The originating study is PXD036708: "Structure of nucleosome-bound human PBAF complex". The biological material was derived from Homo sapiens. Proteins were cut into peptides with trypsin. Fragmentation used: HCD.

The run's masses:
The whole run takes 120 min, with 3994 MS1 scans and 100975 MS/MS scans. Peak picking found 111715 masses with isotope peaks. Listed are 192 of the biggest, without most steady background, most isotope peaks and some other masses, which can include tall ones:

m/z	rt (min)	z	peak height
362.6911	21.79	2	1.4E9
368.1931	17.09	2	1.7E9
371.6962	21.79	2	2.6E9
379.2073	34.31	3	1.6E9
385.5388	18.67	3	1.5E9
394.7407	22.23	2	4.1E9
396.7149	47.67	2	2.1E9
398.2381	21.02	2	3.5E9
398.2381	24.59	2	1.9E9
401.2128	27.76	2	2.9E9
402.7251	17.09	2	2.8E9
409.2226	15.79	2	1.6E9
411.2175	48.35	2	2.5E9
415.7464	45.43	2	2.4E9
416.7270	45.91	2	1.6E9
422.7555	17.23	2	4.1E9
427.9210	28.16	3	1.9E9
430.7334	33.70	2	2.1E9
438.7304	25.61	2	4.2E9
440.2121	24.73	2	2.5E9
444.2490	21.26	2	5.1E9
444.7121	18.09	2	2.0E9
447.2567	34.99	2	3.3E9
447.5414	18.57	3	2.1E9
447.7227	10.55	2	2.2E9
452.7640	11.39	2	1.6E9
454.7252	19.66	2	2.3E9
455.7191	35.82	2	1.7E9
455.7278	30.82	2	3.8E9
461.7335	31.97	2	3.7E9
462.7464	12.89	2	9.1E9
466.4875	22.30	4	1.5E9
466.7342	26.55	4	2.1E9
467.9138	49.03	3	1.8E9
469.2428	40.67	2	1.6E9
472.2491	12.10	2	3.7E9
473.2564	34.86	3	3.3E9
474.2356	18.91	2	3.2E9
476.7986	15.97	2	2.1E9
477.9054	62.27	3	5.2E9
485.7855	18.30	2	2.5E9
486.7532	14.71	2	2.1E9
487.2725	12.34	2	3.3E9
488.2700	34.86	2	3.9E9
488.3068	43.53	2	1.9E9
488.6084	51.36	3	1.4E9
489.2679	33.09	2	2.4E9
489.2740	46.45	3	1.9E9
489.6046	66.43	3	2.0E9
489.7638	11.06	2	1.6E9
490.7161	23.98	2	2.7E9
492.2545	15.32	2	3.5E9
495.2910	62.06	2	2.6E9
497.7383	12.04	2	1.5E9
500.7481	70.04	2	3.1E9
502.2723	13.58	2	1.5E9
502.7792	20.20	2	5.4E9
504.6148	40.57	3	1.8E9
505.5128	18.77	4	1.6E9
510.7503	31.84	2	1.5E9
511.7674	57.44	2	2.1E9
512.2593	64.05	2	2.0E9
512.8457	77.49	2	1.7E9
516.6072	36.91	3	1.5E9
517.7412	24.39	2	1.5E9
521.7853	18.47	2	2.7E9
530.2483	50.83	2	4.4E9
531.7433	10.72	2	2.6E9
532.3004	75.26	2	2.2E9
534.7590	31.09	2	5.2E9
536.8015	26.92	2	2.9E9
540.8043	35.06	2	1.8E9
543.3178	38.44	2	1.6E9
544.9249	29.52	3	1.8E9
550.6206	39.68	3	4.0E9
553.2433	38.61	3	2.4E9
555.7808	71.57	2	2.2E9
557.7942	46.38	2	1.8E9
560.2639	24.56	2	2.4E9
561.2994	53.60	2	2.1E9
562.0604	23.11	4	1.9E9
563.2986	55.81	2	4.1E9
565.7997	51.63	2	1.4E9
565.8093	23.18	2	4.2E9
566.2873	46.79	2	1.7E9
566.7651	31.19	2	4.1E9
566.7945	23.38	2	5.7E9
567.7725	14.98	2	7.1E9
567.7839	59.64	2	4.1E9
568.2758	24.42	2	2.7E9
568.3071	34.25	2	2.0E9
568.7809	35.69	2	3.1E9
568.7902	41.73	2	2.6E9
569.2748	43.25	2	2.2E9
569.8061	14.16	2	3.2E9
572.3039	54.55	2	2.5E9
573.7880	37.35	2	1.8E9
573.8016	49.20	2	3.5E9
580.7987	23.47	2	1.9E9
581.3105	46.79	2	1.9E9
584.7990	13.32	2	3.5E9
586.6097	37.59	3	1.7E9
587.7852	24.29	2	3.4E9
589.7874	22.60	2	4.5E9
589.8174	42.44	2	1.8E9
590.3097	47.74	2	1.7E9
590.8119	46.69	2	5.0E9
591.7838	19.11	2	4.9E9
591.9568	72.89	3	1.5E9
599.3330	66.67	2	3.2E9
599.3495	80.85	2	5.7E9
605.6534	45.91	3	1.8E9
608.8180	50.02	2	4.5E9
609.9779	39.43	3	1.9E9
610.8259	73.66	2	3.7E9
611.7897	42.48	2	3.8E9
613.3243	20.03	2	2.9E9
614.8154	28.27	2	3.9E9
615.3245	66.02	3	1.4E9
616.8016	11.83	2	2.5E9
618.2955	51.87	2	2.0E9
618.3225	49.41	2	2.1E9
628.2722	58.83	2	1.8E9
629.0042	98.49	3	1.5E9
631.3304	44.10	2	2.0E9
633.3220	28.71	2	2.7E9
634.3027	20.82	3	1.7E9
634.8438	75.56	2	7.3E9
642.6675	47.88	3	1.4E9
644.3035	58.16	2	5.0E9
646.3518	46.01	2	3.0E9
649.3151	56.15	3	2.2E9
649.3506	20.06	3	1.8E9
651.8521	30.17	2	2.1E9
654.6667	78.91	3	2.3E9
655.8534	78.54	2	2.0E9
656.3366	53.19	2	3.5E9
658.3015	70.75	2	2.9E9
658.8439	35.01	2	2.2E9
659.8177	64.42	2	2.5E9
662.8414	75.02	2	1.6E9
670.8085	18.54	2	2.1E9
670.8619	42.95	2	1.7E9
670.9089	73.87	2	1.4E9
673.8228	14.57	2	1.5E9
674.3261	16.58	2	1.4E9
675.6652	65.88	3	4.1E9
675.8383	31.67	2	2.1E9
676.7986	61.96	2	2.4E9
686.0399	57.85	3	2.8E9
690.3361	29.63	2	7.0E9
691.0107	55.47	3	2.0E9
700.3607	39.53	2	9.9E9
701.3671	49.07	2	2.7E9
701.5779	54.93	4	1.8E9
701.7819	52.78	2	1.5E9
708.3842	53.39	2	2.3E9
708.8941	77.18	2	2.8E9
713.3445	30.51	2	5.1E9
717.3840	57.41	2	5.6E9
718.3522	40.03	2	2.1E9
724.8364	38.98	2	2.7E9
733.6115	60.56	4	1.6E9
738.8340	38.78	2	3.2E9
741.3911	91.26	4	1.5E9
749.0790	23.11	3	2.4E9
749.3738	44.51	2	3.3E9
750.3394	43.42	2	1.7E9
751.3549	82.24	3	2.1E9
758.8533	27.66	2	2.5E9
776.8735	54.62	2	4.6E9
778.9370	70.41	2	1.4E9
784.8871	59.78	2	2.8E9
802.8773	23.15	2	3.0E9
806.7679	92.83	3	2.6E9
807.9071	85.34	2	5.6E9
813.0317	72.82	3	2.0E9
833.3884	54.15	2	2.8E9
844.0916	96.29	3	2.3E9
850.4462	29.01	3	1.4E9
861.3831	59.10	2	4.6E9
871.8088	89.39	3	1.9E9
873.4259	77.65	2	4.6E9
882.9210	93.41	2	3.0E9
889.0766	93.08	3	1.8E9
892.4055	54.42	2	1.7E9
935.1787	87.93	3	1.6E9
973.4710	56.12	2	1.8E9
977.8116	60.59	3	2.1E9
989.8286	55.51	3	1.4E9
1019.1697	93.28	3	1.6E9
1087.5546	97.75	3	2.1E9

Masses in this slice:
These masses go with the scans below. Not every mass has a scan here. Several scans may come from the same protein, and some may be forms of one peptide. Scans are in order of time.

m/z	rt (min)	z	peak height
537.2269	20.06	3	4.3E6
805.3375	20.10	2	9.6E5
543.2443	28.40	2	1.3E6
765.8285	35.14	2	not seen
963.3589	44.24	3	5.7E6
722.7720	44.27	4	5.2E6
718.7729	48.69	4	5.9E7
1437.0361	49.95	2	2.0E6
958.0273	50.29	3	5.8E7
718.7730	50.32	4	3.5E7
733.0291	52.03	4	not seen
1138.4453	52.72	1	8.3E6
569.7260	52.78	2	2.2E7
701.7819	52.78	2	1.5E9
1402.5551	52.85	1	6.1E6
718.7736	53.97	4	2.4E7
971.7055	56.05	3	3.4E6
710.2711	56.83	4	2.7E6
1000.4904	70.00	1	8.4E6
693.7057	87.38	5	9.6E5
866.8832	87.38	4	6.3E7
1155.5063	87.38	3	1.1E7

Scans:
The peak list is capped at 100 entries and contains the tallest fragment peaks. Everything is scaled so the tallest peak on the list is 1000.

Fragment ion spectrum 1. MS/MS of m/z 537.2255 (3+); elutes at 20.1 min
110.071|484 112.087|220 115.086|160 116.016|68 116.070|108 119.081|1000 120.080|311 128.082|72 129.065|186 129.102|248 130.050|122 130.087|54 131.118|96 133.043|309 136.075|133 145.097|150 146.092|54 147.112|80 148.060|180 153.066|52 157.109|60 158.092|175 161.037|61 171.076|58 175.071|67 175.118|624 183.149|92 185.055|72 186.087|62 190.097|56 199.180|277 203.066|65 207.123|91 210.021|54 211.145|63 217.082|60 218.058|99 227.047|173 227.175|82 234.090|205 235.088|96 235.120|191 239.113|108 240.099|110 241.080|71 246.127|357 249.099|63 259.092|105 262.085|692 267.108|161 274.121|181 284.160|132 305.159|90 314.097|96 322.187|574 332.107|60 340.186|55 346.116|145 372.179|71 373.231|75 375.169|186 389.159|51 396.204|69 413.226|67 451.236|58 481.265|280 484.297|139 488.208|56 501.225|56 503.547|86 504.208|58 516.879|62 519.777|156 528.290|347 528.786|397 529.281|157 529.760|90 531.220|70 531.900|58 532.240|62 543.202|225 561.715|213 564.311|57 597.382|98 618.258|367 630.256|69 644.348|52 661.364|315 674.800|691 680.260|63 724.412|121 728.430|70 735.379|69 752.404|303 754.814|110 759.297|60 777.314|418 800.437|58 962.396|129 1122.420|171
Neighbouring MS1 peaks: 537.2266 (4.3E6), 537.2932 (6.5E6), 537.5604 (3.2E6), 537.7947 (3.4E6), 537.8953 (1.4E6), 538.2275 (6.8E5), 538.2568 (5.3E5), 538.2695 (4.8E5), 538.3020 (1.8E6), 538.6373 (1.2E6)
Peak identities:
148.060  y(1)+
543.202  y(4)+
680.260  y(5)+
777.314  y(6)+
389.159  y(6)++
962.396  y(8)+
1122.420  y(9)+
561.715  y(9)++
618.258  y(10)++
674.800  y(11)++
754.814  y(12)++
503.547  y(12)+++
262.085  b(2)+
375.169  b(3)+
130.050  y(1)-H2O+
259.092  y(2)-H2O+
759.297  y(6)-H2O+
234.090  a(2)+
531.220  precursor-H2O+++
346.116  int. C[Carbamidomethyl]GQ
372.179  int. PHH
110.071  immonium H
133.043  immonium C(cam)
Proposed sequence: TC[Carbamidomethyl]IIC[Carbamidomethyl]GQPHHEEE [secure, 99%]
From: PHD finger protein 10 (PHF10, Q8WUB8)

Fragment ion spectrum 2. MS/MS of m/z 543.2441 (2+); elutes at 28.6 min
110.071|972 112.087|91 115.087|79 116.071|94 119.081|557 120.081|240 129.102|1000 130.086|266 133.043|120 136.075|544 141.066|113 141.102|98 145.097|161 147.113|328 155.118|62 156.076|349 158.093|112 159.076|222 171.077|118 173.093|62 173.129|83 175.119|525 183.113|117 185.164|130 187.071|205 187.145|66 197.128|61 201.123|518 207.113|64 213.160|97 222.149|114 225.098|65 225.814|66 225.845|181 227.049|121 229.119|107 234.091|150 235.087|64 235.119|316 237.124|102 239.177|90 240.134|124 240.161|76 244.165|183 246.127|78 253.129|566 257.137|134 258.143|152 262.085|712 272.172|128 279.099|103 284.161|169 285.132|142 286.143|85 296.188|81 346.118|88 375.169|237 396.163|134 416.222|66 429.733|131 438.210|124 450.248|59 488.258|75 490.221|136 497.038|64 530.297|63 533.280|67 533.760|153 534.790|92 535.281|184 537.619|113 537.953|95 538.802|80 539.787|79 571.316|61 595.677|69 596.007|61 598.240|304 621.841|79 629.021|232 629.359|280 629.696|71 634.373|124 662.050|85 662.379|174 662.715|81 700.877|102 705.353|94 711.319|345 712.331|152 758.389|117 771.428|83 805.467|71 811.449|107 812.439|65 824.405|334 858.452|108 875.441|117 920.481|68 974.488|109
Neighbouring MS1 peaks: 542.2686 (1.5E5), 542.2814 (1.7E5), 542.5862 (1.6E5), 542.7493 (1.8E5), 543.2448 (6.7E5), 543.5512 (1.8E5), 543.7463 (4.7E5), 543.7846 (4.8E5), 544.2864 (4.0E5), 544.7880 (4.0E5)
Relative to scan 1, the neutral mass is about 524.18 Da lighter. The peaks in common include scan 1's b(2)+ and b(3)+. Shifted by that mass: scan 1's y(5)+ to 156.076 (y(1)+ here), y(6)+ to 253.129 (y(2)+ here), y(8)+ to 438.210 (y(4)+ here), y(9)+ to 598.240 (y(5)+ here).
Peak identities:
156.076  y(1)+
253.129  y(2)+
438.210  y(4)+
598.240  y(5)+
711.319  y(6)+
824.405  y(7)+
262.085  b(2)+
375.169  b(3)+
488.258  b(4)+
235.119  y(2)-H2O+
234.091  a(2)+
346.118  int. C[Carbamidomethyl]GQ
110.071  immonium H
133.043  immonium C(cam)
Proposed sequence: TC[Carbamidomethyl]IIC[Carbamidomethyl]GQPH [secure, 99%]
From: PHD finger protein 10 (PHF10, Q8WUB8)

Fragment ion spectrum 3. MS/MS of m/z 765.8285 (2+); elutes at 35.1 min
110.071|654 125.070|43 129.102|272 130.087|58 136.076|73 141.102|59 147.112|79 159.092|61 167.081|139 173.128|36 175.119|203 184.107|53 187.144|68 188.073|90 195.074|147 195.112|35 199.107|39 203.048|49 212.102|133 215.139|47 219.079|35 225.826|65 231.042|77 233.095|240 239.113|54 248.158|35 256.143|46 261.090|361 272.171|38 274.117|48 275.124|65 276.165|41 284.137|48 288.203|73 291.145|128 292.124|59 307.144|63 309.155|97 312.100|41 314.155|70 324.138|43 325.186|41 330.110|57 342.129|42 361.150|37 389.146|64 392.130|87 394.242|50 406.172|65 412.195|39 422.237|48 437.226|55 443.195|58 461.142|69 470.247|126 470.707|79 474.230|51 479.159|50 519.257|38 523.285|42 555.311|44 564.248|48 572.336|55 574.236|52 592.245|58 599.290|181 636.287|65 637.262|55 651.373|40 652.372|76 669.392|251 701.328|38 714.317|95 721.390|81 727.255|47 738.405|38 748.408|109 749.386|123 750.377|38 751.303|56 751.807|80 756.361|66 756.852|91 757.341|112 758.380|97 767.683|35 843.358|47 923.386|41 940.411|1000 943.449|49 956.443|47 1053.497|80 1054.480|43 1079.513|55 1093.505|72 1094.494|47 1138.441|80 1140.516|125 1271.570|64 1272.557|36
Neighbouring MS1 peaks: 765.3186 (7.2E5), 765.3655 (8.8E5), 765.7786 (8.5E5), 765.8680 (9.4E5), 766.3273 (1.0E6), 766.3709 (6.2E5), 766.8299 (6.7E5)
Peak identities:
147.112  y(1)+
307.144  y(2)+
727.255  y(5)+
1138.441  y(8)+
129.102  y(1)-H2O+
130.087  y(1)-NH3+
136.076  immonium Y
159.092  immonium W
Proposed sequence: KTYPWQC[Carbamidomethyl]MEC[Carbamidomethyl]K [uncertain, 40%]
From: PHD finger protein 10 (PHF10, Q8WUB8), if the peptide is right

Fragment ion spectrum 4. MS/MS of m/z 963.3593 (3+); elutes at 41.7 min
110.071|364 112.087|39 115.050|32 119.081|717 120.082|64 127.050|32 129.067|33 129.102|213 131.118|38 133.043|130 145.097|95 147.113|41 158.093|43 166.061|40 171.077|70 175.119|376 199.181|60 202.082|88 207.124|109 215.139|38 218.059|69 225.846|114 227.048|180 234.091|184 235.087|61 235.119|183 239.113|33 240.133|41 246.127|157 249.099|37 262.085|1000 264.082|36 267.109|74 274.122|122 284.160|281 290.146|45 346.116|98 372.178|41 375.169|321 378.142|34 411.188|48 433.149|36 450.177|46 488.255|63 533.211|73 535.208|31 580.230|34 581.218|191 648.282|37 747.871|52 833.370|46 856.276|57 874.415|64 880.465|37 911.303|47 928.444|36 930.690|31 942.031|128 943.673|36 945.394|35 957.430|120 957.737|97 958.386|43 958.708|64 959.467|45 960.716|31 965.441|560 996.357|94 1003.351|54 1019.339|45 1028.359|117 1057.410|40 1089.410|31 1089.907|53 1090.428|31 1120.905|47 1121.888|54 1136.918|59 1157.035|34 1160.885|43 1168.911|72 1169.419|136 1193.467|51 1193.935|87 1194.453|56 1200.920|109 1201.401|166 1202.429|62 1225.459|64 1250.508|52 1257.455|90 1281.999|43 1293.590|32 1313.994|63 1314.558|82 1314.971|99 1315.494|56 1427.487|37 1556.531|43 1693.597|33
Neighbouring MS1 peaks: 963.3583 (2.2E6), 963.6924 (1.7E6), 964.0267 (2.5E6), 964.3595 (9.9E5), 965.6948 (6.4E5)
Relative to scan 1, this peptide measures about 1278.40 Da heavier. Recurring here: that scan's b(2)+ and b(3)+. Shifted by that mass, divided by the ion's charge: scan 1's y(6)++ to 1028.359 (y(15)++ here), y(9)++ to 1200.920 (y(18)++ here), y(10)++ to 1257.455 (y(19)++ here), y(11)++ to 1313.994 (y(20)++ here).
Peak identities:
175.119  y(1)+
290.146  y(2)+
450.177  y(3)+
581.218  y(4)+
856.276  y(6)+
1003.351  y(7)+
911.303  y(13)++
1028.359  y(15)++
1120.905  y(17)++
1200.920  y(18)++
1257.455  y(19)++
1313.994  y(20)++
262.085  b(2)+
375.169  b(3)+
488.255  b(4)+
648.282  b(5)+
833.370  b(7)+
158.093  y(1)-NH3+
433.149  y(3)-NH3+
996.357  y(15)-CH4SO++
1019.339  y(15)-H2O++
1168.911  y(18)-CH4SO++
1225.459  y(19)-CH4SO++
1281.999  y(20)-CH4SO++
234.091  a(2)+
942.031  precursor-CH4SO+++
346.116  int. C[Carbamidomethyl]GQ
372.178  int. PHH
533.211  int. HHEE
110.071  immonium H
112.087  immonium R-NH3
120.082  immonium F
133.043  immonium C(cam)
1169.419  y(18)-CH4SO++ 13C
Proposed sequence: TC[Carbamidomethyl]IIC[Carbamidomethyl]GQPHHEEEM[Oxidation]M[Oxidation]FC[Carbamidomethyl]DMC[Carbamidomethyl]DR [secure, 99%]
From: PHD finger protein 10 (PHF10, Q8WUB8)

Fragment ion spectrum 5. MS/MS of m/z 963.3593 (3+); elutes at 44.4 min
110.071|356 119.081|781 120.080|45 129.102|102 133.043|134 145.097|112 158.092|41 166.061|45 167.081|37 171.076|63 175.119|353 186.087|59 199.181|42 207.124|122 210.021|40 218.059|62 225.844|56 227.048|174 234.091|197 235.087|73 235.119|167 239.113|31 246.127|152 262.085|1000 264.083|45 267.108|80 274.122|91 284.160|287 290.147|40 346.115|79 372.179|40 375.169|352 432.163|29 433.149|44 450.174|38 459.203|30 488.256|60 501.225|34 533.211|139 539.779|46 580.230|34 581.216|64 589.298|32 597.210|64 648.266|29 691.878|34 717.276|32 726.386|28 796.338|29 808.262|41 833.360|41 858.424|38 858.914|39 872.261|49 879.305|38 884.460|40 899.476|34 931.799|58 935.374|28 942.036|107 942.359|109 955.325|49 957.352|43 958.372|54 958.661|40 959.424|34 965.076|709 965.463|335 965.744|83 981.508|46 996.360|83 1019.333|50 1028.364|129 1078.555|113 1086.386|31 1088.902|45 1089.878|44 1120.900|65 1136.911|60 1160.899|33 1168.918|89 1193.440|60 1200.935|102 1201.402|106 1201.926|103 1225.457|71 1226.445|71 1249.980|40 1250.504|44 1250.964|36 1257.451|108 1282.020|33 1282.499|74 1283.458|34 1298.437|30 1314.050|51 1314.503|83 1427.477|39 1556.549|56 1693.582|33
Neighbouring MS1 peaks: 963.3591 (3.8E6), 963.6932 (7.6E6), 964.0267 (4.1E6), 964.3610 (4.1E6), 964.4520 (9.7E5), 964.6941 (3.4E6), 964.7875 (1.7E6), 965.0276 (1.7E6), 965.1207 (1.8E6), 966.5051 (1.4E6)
The same precursor as scan 4, but 3 min later. A modification may sit on another residue here, which would move the fragments between the two sites. The peaks in common include that scan's b(7)+, y(1)+, y(2)+, y(3)+, y(15)++, y(17)++, y(18)++ and y(19)++.
Peak identities:
175.119  y(1)+
290.147  y(2)+
450.174  y(3)+
597.210  y(4)+
872.261  y(6)+
1019.333  y(7)+
1028.364  y(15)++
1120.900  y(17)++
1200.935  y(18)++
1257.451  y(19)++
262.085  b(2)+
375.169  b(3)+
488.256  b(4)+
833.360  b(7)+
796.338  b(13)++
935.374  b(15)++
1088.902  b(17)++
158.092  y(1)-NH3+
432.163  y(3)-H2O+
433.149  y(3)-NH3+
533.211  y(4)-CH4SO+
996.360  y(15)-CH4SO++
1168.918  y(18)-CH4SO++
1225.457  y(19)-CH4SO++
234.091  a(2)+
957.352  precursor-H2O+++
346.115  int. C[Carbamidomethyl]GQ
372.179  int. PHH
459.203  int. IC[Carbamidomethyl]GQ
110.071  immonium H
120.080  immonium F
133.043  immonium C(cam)
Proposed sequence: TC[Carbamidomethyl]IIC[Carbamidomethyl]GQPHHEEEMM[Oxidation]FC[Carbamidomethyl]DM[Oxidation]C[Carbamidomethyl]DR [uncertain, 55%] or TC[Carbamidomethyl]IIC[Carbamidomethyl]GQPHHEEEM[Oxidation]MFC[Carbamidomethyl]DM[Oxidation]C[Carbamidomethyl]DR [uncertain, 45%]
From: PHD finger protein 10 (PHF10, Q8WUB8)

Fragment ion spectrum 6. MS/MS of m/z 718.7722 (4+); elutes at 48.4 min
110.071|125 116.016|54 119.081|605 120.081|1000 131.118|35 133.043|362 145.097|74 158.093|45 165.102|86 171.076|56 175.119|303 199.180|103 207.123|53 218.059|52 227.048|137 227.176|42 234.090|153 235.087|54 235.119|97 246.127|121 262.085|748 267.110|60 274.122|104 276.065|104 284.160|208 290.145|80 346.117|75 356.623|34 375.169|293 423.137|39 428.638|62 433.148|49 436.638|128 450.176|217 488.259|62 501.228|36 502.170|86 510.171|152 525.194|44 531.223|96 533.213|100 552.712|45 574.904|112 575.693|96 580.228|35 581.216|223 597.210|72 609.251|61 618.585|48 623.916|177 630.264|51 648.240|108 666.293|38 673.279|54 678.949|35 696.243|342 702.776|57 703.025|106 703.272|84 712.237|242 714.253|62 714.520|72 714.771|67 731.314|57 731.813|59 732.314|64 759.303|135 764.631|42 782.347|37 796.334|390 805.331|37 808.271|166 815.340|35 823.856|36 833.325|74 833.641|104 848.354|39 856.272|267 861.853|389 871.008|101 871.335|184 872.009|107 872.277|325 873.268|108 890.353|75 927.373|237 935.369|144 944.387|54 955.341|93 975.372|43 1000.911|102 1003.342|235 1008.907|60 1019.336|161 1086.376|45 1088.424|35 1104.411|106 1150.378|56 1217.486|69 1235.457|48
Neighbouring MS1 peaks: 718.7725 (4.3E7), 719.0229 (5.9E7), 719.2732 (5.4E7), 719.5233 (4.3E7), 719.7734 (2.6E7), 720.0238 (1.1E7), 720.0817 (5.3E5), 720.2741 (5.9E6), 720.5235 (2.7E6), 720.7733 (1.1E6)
Against scan 4, the neutral mass is about 16.00 Da lighter. Recurring here: scan 4's b(2)+, b(3)+, y(1)+, y(2)+, y(3)+, y(4)+, y(6)+ and y(7)+.
Peak identities:
175.119  y(1)+
290.145  y(2)+
450.176  y(3)+
581.216  y(4)+
696.243  y(5)+
856.272  y(6)+
428.638  y(6)++
1003.342  y(7)+
502.170  y(7)++
1150.378  y(8)+
575.693  y(8)++
871.008  y(20)+++
262.085  b(2)+
375.169  b(3)+
731.813  b(12)++
796.334  b(13)++
531.223  b(13)+++
861.853  b(14)++
574.904  b(14)+++
935.369  b(15)++
623.916  b(15)+++
1008.907  b(16)++
764.631  b(18)+++
158.093  y(1)-NH3+
433.148  y(3)-NH3+
1086.376  y(8)-CH4SO+
234.090  a(2)+
702.776  precursor-CH4SO++++
714.520  precursor-NH3++++
199.180  int. II-CO
207.123  int. PH-CO
218.059  int. C[Carbamidomethyl]G
227.176  int. II
235.119  int. PH
246.127  int. C[Carbamidomethyl]I-CO
267.110  int. HE
274.122  int. C[Carbamidomethyl]I
276.065  int. C[Carbamidomethyl]D
346.117  int. C[Carbamidomethyl]GQ
525.194  int. HEEE
533.213  int. HHEE
630.264  int. PHHEE
759.303  int. PHHEEE
110.071  immonium H
120.081  immonium F
133.043  immonium C(cam)
703.025  precursor-CH4SO++++ 13C
703.272  precursor-CH4SO++++ 13C2
714.771  precursor-NH3++++ 13C
732.314  b(12)++ 13C
Proposed sequence: TC[Carbamidomethyl]IIC[Carbamidomethyl]GQPHHEEEMM[Oxidation]FC[Carbamidomethyl]DMC[Carbamidomethyl]DR [favoured, 80%] or TC[Carbamidomethyl]IIC[Carbamidomethyl]GQPHHEEEMMFC[Carbamidomethyl]DM[Oxidation]C[Carbamidomethyl]DR [outside chance, 15%]
From: PHD finger protein 10 (PHF10, Q8WUB8)

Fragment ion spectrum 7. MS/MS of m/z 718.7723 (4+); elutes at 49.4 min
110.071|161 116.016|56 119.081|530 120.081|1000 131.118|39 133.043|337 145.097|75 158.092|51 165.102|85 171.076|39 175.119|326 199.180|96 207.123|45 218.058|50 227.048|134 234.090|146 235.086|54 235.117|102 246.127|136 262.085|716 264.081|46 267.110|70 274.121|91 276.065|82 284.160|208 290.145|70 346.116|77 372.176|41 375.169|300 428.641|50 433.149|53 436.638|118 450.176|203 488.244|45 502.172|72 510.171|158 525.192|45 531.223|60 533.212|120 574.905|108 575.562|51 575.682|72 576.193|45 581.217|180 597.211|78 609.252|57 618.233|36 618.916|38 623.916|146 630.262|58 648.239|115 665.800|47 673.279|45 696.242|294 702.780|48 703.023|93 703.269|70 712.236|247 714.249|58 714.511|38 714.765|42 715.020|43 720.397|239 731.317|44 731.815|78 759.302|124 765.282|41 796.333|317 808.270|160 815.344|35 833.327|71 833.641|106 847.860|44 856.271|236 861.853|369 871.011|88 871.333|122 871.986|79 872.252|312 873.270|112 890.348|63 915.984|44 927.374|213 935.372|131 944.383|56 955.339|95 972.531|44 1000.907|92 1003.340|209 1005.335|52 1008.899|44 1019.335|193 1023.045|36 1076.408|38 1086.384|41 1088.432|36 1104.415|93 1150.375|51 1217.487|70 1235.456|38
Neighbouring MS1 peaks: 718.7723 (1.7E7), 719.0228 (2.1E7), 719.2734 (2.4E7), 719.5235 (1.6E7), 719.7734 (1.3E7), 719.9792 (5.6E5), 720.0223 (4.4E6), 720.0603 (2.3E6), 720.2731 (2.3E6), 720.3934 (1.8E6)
Compared with scan 4, the neutral mass is about 16.00 Da lighter. Recurring here: that scan's b(2)+, b(3)+, y(1)+, y(2)+, y(3)+, y(4)+, y(6)+ and y(7)+.
Peak identities:
175.119  y(1)+
290.145  y(2)+
450.176  y(3)+
581.217  y(4)+
696.242  y(5)+
856.271  y(6)+
428.641  y(6)++
1003.340  y(7)+
502.172  y(7)++
1150.375  y(8)+
262.085  b(2)+
375.169  b(3)+
731.815  b(12)++
796.333  b(13)++
531.223  b(13)+++
861.853  b(14)++
574.905  b(14)+++
935.372  b(15)++
623.916  b(15)+++
1008.899  b(16)++
158.092  y(1)-NH3+
433.149  y(3)-NH3+
1086.384  y(8)-CH4SO+
815.344  b(7)-H2O+
234.090  a(2)+
714.511  precursor-NH3++++
207.123  int. PH-CO
218.058  int. C[Carbamidomethyl]G
235.117  int. PH
246.127  int. C[Carbamidomethyl]I-CO
267.110  int. HE
274.121  int. C[Carbamidomethyl]I
276.065  int. C[Carbamidomethyl]D
346.116  int. C[Carbamidomethyl]GQ
372.176  int. PHH
525.192  int. HEEE
533.212  int. HHEE
630.262  int. PHHEE
759.302  int. PHHEEE
110.071  immonium H
120.081  immonium F
133.043  immonium C(cam)
714.765  precursor-NH3++++ 13C
715.020  precursor-NH3++++ 13C2
Proposed sequence: TC[Carbamidomethyl]IIC[Carbamidomethyl]GQPHHEEEMM[Oxidation]FC[Carbamidomethyl]DMC[Carbamidomethyl]DR [secure, 98%]
From: PHD finger protein 10 (PHF10, Q8WUB8)

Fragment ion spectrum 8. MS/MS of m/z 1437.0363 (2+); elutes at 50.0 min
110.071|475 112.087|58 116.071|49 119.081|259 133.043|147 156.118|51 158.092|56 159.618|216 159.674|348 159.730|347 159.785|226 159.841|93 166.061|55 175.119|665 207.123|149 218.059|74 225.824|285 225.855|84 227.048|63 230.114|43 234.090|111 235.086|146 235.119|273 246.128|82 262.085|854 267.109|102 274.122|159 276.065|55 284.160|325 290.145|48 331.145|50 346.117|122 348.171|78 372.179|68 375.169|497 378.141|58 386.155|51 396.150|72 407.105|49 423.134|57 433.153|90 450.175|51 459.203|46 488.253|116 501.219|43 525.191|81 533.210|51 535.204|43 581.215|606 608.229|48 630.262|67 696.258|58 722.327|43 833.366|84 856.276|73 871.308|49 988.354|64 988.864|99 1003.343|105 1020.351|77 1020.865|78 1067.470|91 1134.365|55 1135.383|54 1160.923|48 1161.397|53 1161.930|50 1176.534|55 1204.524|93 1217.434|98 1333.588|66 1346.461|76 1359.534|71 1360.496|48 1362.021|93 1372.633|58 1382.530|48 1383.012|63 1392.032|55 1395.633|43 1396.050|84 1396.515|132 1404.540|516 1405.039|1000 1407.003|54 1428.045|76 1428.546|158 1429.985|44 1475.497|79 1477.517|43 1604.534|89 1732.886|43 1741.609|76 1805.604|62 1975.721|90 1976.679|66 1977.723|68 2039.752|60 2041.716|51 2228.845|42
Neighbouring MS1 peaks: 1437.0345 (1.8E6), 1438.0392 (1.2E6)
Peak identities:
175.119  y(1)+
290.145  y(2)+
450.175  y(3)+
581.215  y(4)+
856.276  y(6)+
1003.343  y(7)+
1134.365  y(8)+
1805.604  y(13)+
1020.351  y(15)++
262.085  b(2)+
375.169  b(3)+
488.253  b(4)+
833.366  b(7)+
1067.470  b(9)+
1204.524  b(10)+
1333.588  b(11)+
158.092  y(1)-NH3+
433.153  y(3)-NH3+
1346.461  y(10)-CH4SO+
1475.497  y(11)-CH4SO+
1741.609  y(13)-CH4SO+
1975.721  y(15)-CH4SO+
234.090  a(2)+
1176.534  a(10)+
1404.540  precursor-CH4SO++
1428.045  precursor-NH3++
331.145  int. IC[Carbamidomethyl]G
346.117  int. C[Carbamidomethyl]GQ
372.179  int. PHH
378.141  int. HEE-H2O
396.150  int. HEE
407.105  int. C[Carbamidomethyl]DM
423.134  int. FC[Carbamidomethyl]D
459.203  int. IC[Carbamidomethyl]GQ
501.219  int. PHHE
525.191  int. HEEE
533.210  int. HHEE
630.262  int. PHHEE
110.071  immonium H
112.087  immonium R-NH3
133.043  immonium C(cam)
1405.039  precursor-CH4SO++ 13C
1428.546  precursor-NH3++ 13C
Proposed sequence: TC[Carbamidomethyl]IIC[Carbamidomethyl]GQPHHEEEM[Oxidation]MFC[Carbamidomethyl]DMC[Carbamidomethyl]DR picked at isotope +1 [favoured, 80%] or TC[Carbamidomethyl]IIC[Carbamidomethyl]GQPHHEEEMM[Oxidation]FC[Carbamidomethyl]DMC[Carbamidomethyl]DR picked at isotope +1 [outside chance, 20%]
From: PHD finger protein 10 (PHF10, Q8WUB8)

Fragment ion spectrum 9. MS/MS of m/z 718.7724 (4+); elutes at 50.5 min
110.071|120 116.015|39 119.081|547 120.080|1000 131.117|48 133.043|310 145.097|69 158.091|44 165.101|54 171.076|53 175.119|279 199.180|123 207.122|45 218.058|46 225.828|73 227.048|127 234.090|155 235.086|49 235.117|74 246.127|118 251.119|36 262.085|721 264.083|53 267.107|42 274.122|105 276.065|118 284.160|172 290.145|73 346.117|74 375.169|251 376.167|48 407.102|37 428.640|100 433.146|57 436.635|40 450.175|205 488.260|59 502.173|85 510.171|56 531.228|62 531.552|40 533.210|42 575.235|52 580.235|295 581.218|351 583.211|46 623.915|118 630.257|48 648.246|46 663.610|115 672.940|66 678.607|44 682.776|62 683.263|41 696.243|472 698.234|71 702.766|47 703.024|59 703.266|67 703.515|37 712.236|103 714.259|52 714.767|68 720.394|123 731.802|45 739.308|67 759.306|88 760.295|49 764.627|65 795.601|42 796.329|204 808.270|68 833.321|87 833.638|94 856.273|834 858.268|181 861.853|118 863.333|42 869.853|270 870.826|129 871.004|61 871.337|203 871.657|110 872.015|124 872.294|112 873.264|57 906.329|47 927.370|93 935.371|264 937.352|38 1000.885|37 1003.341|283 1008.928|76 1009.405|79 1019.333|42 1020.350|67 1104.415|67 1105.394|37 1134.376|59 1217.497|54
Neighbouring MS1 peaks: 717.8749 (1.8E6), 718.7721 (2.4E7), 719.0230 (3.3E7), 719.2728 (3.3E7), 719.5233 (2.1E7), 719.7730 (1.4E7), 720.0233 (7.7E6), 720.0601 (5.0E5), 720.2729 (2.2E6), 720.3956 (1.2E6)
Same precursor as scan 7. A modification may sit on another residue here, which would move the fragments between the two sites. Shared peaks include that scan's y(2)+, y(3)+, y(4)+, y(5)+, y(6)+, y(6)++, y(7)+ and y(7)++.
Peak identities:
175.119  y(1)+
290.145  y(2)+
450.175  y(3)+
581.218  y(4)+
696.243  y(5)+
856.273  y(6)+
428.640  y(6)++
1003.341  y(7)+
502.173  y(7)++
1134.376  y(8)+
1020.350  y(15)++
795.601  y(18)+++
871.004  y(20)+++
262.085  b(2)+
375.169  b(3)+
488.260  b(4)+
731.802  b(12)++
796.329  b(13)++
531.228  b(13)+++
869.853  b(14)++
580.235  b(14)+++
935.371  b(15)++
623.915  b(15)+++
672.940  b(16)+++
764.627  b(18)+++
158.091  y(1)-NH3+
433.146  y(3)-NH3+
234.090  a(2)+
207.122  int. PH-CO
218.058  int. C[Carbamidomethyl]G
235.117  int. PH
246.127  int. C[Carbamidomethyl]I-CO
267.107  int. HE
274.122  int. C[Carbamidomethyl]I
276.065  int. C[Carbamidomethyl]D
346.117  int. C[Carbamidomethyl]GQ
407.102  int. C[Carbamidomethyl]DM
533.210  int. HHEE
630.257  int. PHHEE
759.306  int. PHHEEE
110.071  immonium H
120.080  immonium F
133.043  immonium C(cam)
Proposed sequence: TC[Carbamidomethyl]IIC[Carbamidomethyl]GQPHHEEEM[Oxidation]MFC[Carbamidomethyl]DMC[Carbamidomethyl]DR [probable, 90%] or TC[Carbamidomethyl]IIC[Carbamidomethyl]GQPHHEEEMM[Oxidation]FC[Carbamidomethyl]DMC[Carbamidomethyl]DR [outside chance, 5%]
From: PHD finger protein 10 (PHF10, Q8WUB8)

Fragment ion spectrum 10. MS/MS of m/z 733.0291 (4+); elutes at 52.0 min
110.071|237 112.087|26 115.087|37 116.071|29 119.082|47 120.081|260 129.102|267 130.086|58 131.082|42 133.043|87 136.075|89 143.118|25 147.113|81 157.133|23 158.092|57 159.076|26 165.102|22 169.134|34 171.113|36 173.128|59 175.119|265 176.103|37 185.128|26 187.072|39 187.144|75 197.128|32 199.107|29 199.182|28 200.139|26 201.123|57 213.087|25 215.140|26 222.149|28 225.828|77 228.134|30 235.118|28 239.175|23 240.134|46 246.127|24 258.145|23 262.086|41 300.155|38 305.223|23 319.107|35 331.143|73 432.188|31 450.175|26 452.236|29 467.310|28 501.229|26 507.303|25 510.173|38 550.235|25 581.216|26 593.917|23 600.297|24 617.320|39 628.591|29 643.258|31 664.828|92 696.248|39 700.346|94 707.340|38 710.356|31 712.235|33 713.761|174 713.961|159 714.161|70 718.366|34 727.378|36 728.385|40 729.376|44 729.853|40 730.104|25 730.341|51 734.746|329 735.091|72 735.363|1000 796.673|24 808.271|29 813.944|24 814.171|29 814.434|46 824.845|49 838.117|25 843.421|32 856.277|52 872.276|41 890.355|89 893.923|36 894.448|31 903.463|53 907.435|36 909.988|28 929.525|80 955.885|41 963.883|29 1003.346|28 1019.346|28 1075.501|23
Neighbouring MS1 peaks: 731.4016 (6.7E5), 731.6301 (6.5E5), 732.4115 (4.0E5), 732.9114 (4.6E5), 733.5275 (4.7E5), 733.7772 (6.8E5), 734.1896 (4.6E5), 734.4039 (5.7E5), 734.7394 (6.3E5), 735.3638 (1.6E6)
Relative to scan 4, this peptide measures about 41.03 Da heavier. Recurring here: scan 4's y(1)+, y(3)+, y(4)+, y(6)+ and y(7)+.
Peak identities:
175.119  y(1)+
450.175  y(3)+
581.216  y(4)+
696.248  y(5)+
856.277  y(6)+
1003.346  y(7)+
159.076  b(1)+
319.107  b(2)+
432.188  b(3)+
824.845  b(13)++
550.235  b(13)+++
890.355  b(14)++
593.917  b(14)+++
963.883  b(15)++
158.092  y(1)-NH3+
131.082  a(1)+
331.143  int. IC[Carbamidomethyl]G
110.071  immonium H
112.087  immonium R-NH3
120.081  immonium F
133.043  immonium C(cam)
Proposed sequence: [Carbamidomethyl]-TC[Carbamidomethyl]IIC[Carbamidomethyl]GQPHHEEEMM[Oxidation]FC[Carbamidomethyl]DMC[Carbamidomethyl]DR [uncertain, 60%] or [Carbamidomethyl]-TC[Carbamidomethyl]IIC[Carbamidomethyl]GQPHHEEEM[Oxidation]MFC[Carbamidomethyl]DMC[Carbamidomethyl]DR [outside chance, 15%] or [Carbamidomethyl]-TC[Carbamidomethyl]IIC[Carbamidomethyl]GQPHHEEEMMFC[Carbamidomethyl]DM[Oxidation]C[Carbamidomethyl]DR [outside chance, 5%]
From: PHD finger protein 10 (PHF10, Q8WUB8)

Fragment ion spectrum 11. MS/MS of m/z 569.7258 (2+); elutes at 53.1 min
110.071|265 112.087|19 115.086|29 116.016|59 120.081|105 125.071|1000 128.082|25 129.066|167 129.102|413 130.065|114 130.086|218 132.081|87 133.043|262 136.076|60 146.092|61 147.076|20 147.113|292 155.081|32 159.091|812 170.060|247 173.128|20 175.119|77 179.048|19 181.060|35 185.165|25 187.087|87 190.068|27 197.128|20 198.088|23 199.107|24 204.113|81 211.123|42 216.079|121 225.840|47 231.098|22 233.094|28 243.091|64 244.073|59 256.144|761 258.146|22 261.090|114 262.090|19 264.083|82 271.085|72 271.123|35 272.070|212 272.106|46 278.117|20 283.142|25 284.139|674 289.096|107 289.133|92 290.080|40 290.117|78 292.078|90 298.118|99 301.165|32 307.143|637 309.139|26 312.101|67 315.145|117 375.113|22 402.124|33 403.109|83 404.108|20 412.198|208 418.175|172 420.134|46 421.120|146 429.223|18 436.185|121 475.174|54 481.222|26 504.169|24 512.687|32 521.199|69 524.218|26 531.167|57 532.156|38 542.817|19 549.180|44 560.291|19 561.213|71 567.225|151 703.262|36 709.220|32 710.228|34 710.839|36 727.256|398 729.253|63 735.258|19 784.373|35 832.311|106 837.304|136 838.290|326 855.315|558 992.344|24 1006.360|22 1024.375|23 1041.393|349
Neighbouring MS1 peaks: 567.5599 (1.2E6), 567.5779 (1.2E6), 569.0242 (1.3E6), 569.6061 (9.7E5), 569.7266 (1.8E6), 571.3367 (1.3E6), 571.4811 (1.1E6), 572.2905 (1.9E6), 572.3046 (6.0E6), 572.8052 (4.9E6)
Peak identities:
147.113  y(1)+
307.143  y(2)+
436.185  y(3)+
567.225  y(4)+
727.256  y(5)+
855.315  y(6)+
1041.393  y(7)+
521.199  y(7)++
284.139  b(2)+
412.198  b(3)+
703.262  b(5)+
832.311  b(6)+
992.344  b(7)+
129.102  y(1)-H2O+
130.086  y(1)-NH3+
289.133  y(2)-H2O+
290.117  y(2)-NH3+
418.175  y(3)-H2O+
710.228  y(5)-NH3+
837.304  y(6)-H2O+
838.290  y(6)-NH3+
1024.375  y(7)-NH3+
512.687  y(7)-NH3++
256.144  a(2)+
561.213  precursor-NH3++
233.094  int. ME-CO
261.090  int. ME
264.083  int. C[Carbamidomethyl]M-CO
272.070  int. EC[Carbamidomethyl]-H2O
289.096  int. QC[Carbamidomethyl]
290.080  int. EC[Carbamidomethyl]
292.078  int. C[Carbamidomethyl]M
315.145  int. WQ
403.109  int. C[Carbamidomethyl]ME-H2O
420.134  int. QC[Carbamidomethyl]M
421.120  int. C[Carbamidomethyl]ME
475.174  int. WQC[Carbamidomethyl]
549.180  int. QC[Carbamidomethyl]ME
133.043  immonium C(cam)
159.091  immonium W
Proposed sequence: PWQC[Carbamidomethyl]MEC[Carbamidomethyl]K [secure, 99%]
From: PHD finger protein 10 (PHF10, Q8WUB8)

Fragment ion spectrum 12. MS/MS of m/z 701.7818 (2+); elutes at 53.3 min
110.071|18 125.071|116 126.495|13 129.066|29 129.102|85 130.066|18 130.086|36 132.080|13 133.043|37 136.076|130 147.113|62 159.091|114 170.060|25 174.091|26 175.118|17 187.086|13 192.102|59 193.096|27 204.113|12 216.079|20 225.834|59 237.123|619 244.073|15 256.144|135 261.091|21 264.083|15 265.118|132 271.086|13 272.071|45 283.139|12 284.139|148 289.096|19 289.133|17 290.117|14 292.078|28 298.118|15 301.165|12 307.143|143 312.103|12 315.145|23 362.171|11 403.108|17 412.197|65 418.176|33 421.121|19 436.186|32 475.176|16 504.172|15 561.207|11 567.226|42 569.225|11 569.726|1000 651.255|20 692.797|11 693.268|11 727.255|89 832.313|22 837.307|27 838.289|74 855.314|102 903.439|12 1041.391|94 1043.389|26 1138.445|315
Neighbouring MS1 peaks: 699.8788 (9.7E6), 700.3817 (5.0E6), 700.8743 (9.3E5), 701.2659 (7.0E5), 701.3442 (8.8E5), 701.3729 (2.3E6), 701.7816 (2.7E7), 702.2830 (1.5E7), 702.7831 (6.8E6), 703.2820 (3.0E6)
Compared with scan 11, this peptide measures about 264.11 Da heavier. The two peak together, so the shorter may have broken off the longer in the ion source. Shared peaks include scan 11's y(1)+, y(2)+, y(3)+, y(4)+, y(5)+, y(6)+ and y(7)+.
Peak identities:
147.113  y(1)+
307.143  y(2)+
436.186  y(3)+
567.226  y(4)+
727.255  y(5)+
855.314  y(6)+
1041.391  y(7)+
1138.445  y(8)+
569.726  y(8)++
651.255  y(9)++
265.118  b(2)+
362.171  b(3)+
129.102  y(1)-H2O+
130.086  y(1)-NH3+
289.133  y(2)-H2O+
290.117  y(2)-NH3+
418.176  y(3)-H2O+
837.307  y(6)-H2O+
838.289  y(6)-NH3+
561.207  y(8)-NH3++
237.123  a(2)+
693.268  precursor-NH3++
256.144  int. PW-CO
261.091  int. ME
264.083  int. C[Carbamidomethyl]M-CO
284.139  int. PW
289.096  int. QC[Carbamidomethyl]
292.078  int. C[Carbamidomethyl]M
315.145  int. WQ
403.108  int. C[Carbamidomethyl]ME-H2O
412.197  int. PWQ
421.121  int. C[Carbamidomethyl]ME
475.176  int. WQC[Carbamidomethyl]
832.313  int. PWQC[Carbamidomethyl]ME
133.043  immonium C(cam)
136.076  immonium Y
159.091  immonium W
Proposed sequence: TYPWQC[Carbamidomethyl]MEC[Carbamidomethyl]K [secure, 99%]
From: PHD finger protein 10 (PHF10, Q8WUB8)

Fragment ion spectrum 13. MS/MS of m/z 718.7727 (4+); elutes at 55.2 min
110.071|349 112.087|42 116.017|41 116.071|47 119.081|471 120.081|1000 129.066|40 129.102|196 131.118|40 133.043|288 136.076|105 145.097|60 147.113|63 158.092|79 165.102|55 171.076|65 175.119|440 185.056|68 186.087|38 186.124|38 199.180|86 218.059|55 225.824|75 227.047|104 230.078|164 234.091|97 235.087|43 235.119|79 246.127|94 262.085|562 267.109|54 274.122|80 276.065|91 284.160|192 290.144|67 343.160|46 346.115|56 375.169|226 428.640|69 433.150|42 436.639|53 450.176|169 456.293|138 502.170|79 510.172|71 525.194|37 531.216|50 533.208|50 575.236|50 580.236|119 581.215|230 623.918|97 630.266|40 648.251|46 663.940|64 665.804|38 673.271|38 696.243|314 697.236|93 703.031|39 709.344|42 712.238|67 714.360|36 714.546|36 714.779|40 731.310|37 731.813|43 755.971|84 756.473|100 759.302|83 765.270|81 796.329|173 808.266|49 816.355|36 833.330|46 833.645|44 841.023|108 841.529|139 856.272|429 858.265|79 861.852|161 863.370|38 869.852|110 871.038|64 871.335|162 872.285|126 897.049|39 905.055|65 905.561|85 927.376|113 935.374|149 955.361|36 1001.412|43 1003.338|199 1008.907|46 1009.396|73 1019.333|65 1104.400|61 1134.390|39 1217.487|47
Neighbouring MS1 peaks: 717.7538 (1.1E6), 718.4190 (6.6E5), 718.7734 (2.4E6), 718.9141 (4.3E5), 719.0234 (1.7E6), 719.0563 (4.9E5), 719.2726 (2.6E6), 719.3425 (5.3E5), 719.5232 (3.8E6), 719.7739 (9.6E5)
Same precursor as scan 9, but 5 min later. The peaks in common include scan 9's y(3)+, y(4)+, y(5)+, y(6)+, y(6)++, y(7)+, y(7)++ and y(8)+.
Peak identities:
175.119  y(1)+
290.144  y(2)+
450.176  y(3)+
581.215  y(4)+
696.243  y(5)+
856.272  y(6)+
428.640  y(6)++
1003.338  y(7)+
502.170  y(7)++
1134.390  y(8)+
262.085  b(2)+
375.169  b(3)+
731.813  b(12)++
796.329  b(13)++
869.852  b(14)++
580.236  b(14)+++
935.374  b(15)++
623.918  b(15)+++
1008.907  b(16)++
158.092  y(1)-NH3+
433.150  y(3)-NH3+
234.091  a(2)+
186.087  int. GQ
218.059  int. C[Carbamidomethyl]G
235.119  int. PH
246.127  int. C[Carbamidomethyl]I-CO
267.109  int. HE
274.122  int. C[Carbamidomethyl]I
276.065  int. C[Carbamidomethyl]D
346.115  int. C[Carbamidomethyl]GQ
525.194  int. HEEE
533.208  int. HHEE
630.266  int. PHHEE
759.302  int. PHHEEE
110.071  immonium H
112.087  immonium R-NH3
120.081  immonium F
133.043  immonium C(cam)
Proposed sequence: TC[Carbamidomethyl]IIC[Carbamidomethyl]GQPHHEEEM[Oxidation]MFC[Carbamidomethyl]DMC[Carbamidomethyl]DR [uncertain, 60%] or TC[Carbamidomethyl]IIC[Carbamidomethyl]GQPHHEEEMM[Oxidation]FC[Carbamidomethyl]DMC[Carbamidomethyl]DR [uncertain, 40%]
From: PHD finger protein 10 (PHF10, Q8WUB8)

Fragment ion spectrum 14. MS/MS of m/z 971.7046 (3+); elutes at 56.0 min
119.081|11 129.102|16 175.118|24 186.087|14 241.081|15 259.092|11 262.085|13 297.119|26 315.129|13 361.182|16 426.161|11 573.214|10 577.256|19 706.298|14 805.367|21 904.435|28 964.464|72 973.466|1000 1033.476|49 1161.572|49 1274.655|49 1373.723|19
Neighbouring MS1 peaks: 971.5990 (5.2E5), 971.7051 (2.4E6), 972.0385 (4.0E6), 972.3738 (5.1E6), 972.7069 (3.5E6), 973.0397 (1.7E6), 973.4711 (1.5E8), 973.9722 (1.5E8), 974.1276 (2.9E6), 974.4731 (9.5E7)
Peak identities: -
Proposed sequence: unassigned

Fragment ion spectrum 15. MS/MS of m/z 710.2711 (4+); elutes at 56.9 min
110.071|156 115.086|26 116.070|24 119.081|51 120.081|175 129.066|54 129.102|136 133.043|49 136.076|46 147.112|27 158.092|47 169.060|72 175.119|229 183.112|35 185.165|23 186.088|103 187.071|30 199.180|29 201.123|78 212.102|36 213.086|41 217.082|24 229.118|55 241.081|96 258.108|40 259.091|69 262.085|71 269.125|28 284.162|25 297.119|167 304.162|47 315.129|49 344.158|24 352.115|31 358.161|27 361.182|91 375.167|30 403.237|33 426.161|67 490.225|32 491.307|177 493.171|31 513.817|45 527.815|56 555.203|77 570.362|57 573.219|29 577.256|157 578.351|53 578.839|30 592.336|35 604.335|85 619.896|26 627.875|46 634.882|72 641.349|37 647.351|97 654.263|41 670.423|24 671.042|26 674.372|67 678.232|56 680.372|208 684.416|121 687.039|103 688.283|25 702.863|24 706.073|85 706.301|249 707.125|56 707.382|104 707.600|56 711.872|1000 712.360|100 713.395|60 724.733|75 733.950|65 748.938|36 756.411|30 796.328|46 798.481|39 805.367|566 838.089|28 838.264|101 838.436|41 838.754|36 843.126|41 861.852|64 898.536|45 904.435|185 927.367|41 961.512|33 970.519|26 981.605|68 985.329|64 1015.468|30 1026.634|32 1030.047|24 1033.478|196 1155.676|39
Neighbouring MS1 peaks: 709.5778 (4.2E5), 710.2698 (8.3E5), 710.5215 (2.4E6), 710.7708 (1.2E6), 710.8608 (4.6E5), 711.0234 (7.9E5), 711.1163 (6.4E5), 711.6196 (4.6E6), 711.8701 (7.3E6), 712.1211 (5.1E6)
Peak identities:
175.119  y(1)+
678.232  y(5)+
838.264  y(6)+
985.329  y(7)+
493.171  y(7)++
262.085  b(2)+
375.167  b(3)+
796.328  b(13)++
861.852  b(14)++
927.367  b(15)++
158.092  y(1)-NH3+
217.082  y(3)-NH3++
110.071  immonium H
120.081  immonium F
133.043  immonium C(cam)
Proposed sequence: TC[Carbamidomethyl]IIC[Carbamidomethyl]GQPHHEEEMMFC[Carbamidomethyl]D[Dehydrated]MC[Carbamidomethyl]DR [outside chance, 20%] or TC[Carbamidomethyl]IIC[Carbamidomethyl]GQPHHEEEMMFC[Carbamidomethyl]DMC[Carbamidomethyl]D[Dehydrated]R [outside chance, 20%]
From: PHD finger protein 10 (PHF10, Q8WUB8), if the peptide is right

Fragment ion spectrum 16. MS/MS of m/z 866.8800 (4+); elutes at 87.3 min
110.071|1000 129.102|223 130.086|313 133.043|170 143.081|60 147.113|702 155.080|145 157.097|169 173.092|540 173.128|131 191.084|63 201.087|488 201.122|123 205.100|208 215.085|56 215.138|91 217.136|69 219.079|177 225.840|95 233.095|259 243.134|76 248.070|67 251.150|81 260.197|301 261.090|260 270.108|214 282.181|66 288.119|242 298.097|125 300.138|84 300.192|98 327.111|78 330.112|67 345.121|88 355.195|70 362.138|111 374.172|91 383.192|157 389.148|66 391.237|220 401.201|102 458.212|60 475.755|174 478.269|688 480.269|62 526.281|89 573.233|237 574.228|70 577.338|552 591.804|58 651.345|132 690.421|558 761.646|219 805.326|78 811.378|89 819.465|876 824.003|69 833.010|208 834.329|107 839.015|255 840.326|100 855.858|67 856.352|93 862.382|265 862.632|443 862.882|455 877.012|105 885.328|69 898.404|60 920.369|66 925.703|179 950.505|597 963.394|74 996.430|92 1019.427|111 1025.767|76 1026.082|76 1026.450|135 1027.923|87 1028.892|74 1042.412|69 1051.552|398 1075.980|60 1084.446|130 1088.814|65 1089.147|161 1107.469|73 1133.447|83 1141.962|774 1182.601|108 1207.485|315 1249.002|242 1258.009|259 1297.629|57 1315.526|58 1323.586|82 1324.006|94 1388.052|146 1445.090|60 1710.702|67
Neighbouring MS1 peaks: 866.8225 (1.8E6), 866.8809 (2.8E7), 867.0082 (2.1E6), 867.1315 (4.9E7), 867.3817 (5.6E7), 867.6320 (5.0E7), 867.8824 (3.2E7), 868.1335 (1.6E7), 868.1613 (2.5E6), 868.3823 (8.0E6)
Peak identities:
147.113  y(1)+
260.197  y(2)+
391.237  y(3)+
478.269  y(4)+
577.338  y(5)+
690.421  y(6)+
819.465  y(7)+
950.505  y(8)+
475.755  y(8)++
1051.552  y(9)+
526.281  y(9)++
1182.601  y(10)+
591.804  y(10)++
1297.629  y(11)+
1088.814  y(28)+++
201.087  b(2)+
288.119  b(3)+
401.201  b(4)+
651.345  b(6)+
811.378  b(7)+
898.404  b(8)+
1710.702  b(15)+
855.858  b(15)++
1084.446  b(19)++
1141.962  b(20)++
761.646  b(20)+++
1207.485  b(21)++
805.326  b(21)+++
1258.009  b(22)++
839.015  b(22)+++
1388.052  b(24)++
925.703  b(24)+++
963.394  b(25)+++
996.430  b(26)+++
129.102  y(1)-H2O+
130.086  y(1)-NH3+
270.108  b(3)-H2O+
383.192  b(4)-H2O+
1133.447  b(20)-NH3++
1249.002  b(22)-H2O++
173.092  a(2)+
862.382  precursor-H2O++++
862.632  precursor-NH3++++
173.128  int. SL-CO
191.084  int. SM-CO
201.122  int. SL
205.100  int. MT-CO
215.085  int. MT-H2O
215.138  int. EL-CO
219.079  int. SM
233.095  int. MT
243.134  int. EL
248.070  int. C[Carbamidomethyl]S
251.150  int. IH
261.090  int. ME
282.181  int. LVS-H2O
298.097  int. HC[Carbamidomethyl]
300.192  int. LVS
327.111  int. PSC[Carbamidomethyl]-H2O
345.121  int. PSC[Carbamidomethyl]
362.138  int. TME
374.172  int. MEL
389.148  int. C[Carbamidomethyl]LD
573.233  int. PSC[Carbamidomethyl]LD
110.071  immonium H
133.043  immonium C(cam)
856.352  b(15)++ 13C
862.882  precursor-NH3++++ 13C
1089.147  y(28)+++ 13C
Proposed sequence: AESLIHC[Carbamidomethyl]SQC[Carbamidomethyl]ENSGHPSC[Carbamidomethyl]LDMTMELVSMIK [secure, 99%]
From: PHD finger protein 10 (PHF10, Q8WUB8)

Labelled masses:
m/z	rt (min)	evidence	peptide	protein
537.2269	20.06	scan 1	TC[Carbamidomethyl]IIC[Carbamidomethyl]GQPHHEEE	PHF10
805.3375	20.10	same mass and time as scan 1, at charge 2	TC[Carbamidomethyl]IIC[Carbamidomethyl]GQPHHEEE	PHF10
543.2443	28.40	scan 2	TC[Carbamidomethyl]IIC[Carbamidomethyl]GQPH	PHF10
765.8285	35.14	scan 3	KTYPWQC[Carbamidomethyl]MEC[Carbamidomethyl]K (only a guess)	PHF10, if the peptide is right
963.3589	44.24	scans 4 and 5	TC[Carbamidomethyl]IIC[Carbamidomethyl]GQPHHEEEM[Oxidation]M[Oxidation]FC[Carbamidomethyl]DMC[Carbamidomethyl]DR	PHF10
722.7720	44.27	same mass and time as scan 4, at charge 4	TC[Carbamidomethyl]IIC[Carbamidomethyl]GQPHHEEEM[Oxidation]M[Oxidation]FC[Carbamidomethyl]DMC[Carbamidomethyl]DR	PHF10
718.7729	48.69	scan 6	TC[Carbamidomethyl]IIC[Carbamidomethyl]GQPHHEEEMM[Oxidation]FC[Carbamidomethyl]DMC[Carbamidomethyl]DR (site uncertain)	PHF10
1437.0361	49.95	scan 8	TC[Carbamidomethyl]IIC[Carbamidomethyl]GQPHHEEEM[Oxidation]MFC[Carbamidomethyl]DMC[Carbamidomethyl]DR picked at isotope +1 (site uncertain)	PHF10
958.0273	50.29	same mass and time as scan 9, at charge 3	TC[Carbamidomethyl]IIC[Carbamidomethyl]GQPHHEEEM[Oxidation]MFC[Carbamidomethyl]DMC[Carbamidomethyl]DR (site uncertain)	PHF10
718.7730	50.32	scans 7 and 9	TC[Carbamidomethyl]IIC[Carbamidomethyl]GQPHHEEEMM[Oxidation]FC[Carbamidomethyl]DMC[Carbamidomethyl]DR	PHF10
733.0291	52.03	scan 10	[Carbamidomethyl]-TC[Carbamidomethyl]IIC[Carbamidomethyl]GQPHHEEEMM[Oxidation]FC[Carbamidomethyl]DMC[Carbamidomethyl]DR (site uncertain)	PHF10
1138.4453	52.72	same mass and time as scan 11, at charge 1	PWQC[Carbamidomethyl]MEC[Carbamidomethyl]K	PHF10
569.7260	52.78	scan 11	PWQC[Carbamidomethyl]MEC[Carbamidomethyl]K	PHF10
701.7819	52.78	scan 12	TYPWQC[Carbamidomethyl]MEC[Carbamidomethyl]K	PHF10
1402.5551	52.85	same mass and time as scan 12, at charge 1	TYPWQC[Carbamidomethyl]MEC[Carbamidomethyl]K	PHF10
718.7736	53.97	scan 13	TC[Carbamidomethyl]IIC[Carbamidomethyl]GQPHHEEEM[Oxidation]MFC[Carbamidomethyl]DMC[Carbamidomethyl]DR (site uncertain)	PHF10
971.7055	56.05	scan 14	unlabelled	-
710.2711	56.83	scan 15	TC[Carbamidomethyl]IIC[Carbamidomethyl]GQPHHEEEMMFC[Carbamidomethyl]D[Dehydrated]MC[Carbamidomethyl]DR (only a guess)	PHF10, if the peptide is right
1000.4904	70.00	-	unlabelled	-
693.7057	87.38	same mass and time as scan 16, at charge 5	AESLIHC[Carbamidomethyl]SQC[Carbamidomethyl]ENSGHPSC[Carbamidomethyl]LDMTMELVSMIK	PHF10
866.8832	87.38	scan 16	AESLIHC[Carbamidomethyl]SQC[Carbamidomethyl]ENSGHPSC[Carbamidomethyl]LDMTMELVSMIK	PHF10
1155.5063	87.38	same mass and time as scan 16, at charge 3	AESLIHC[Carbamidomethyl]SQC[Carbamidomethyl]ENSGHPSC[Carbamidomethyl]LDMTMELVSMIK	PHF10

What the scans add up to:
- Scans 1, 2, 4, 5, 6, 7, 8, 9, 10, 11, 12, 13 and 16: 6 peptides of PHD finger protein 10 (PHF10, Q8WUB8). These scans cover residues 395-456 of its 498 residues. Scans 3 and 15 may belong here too.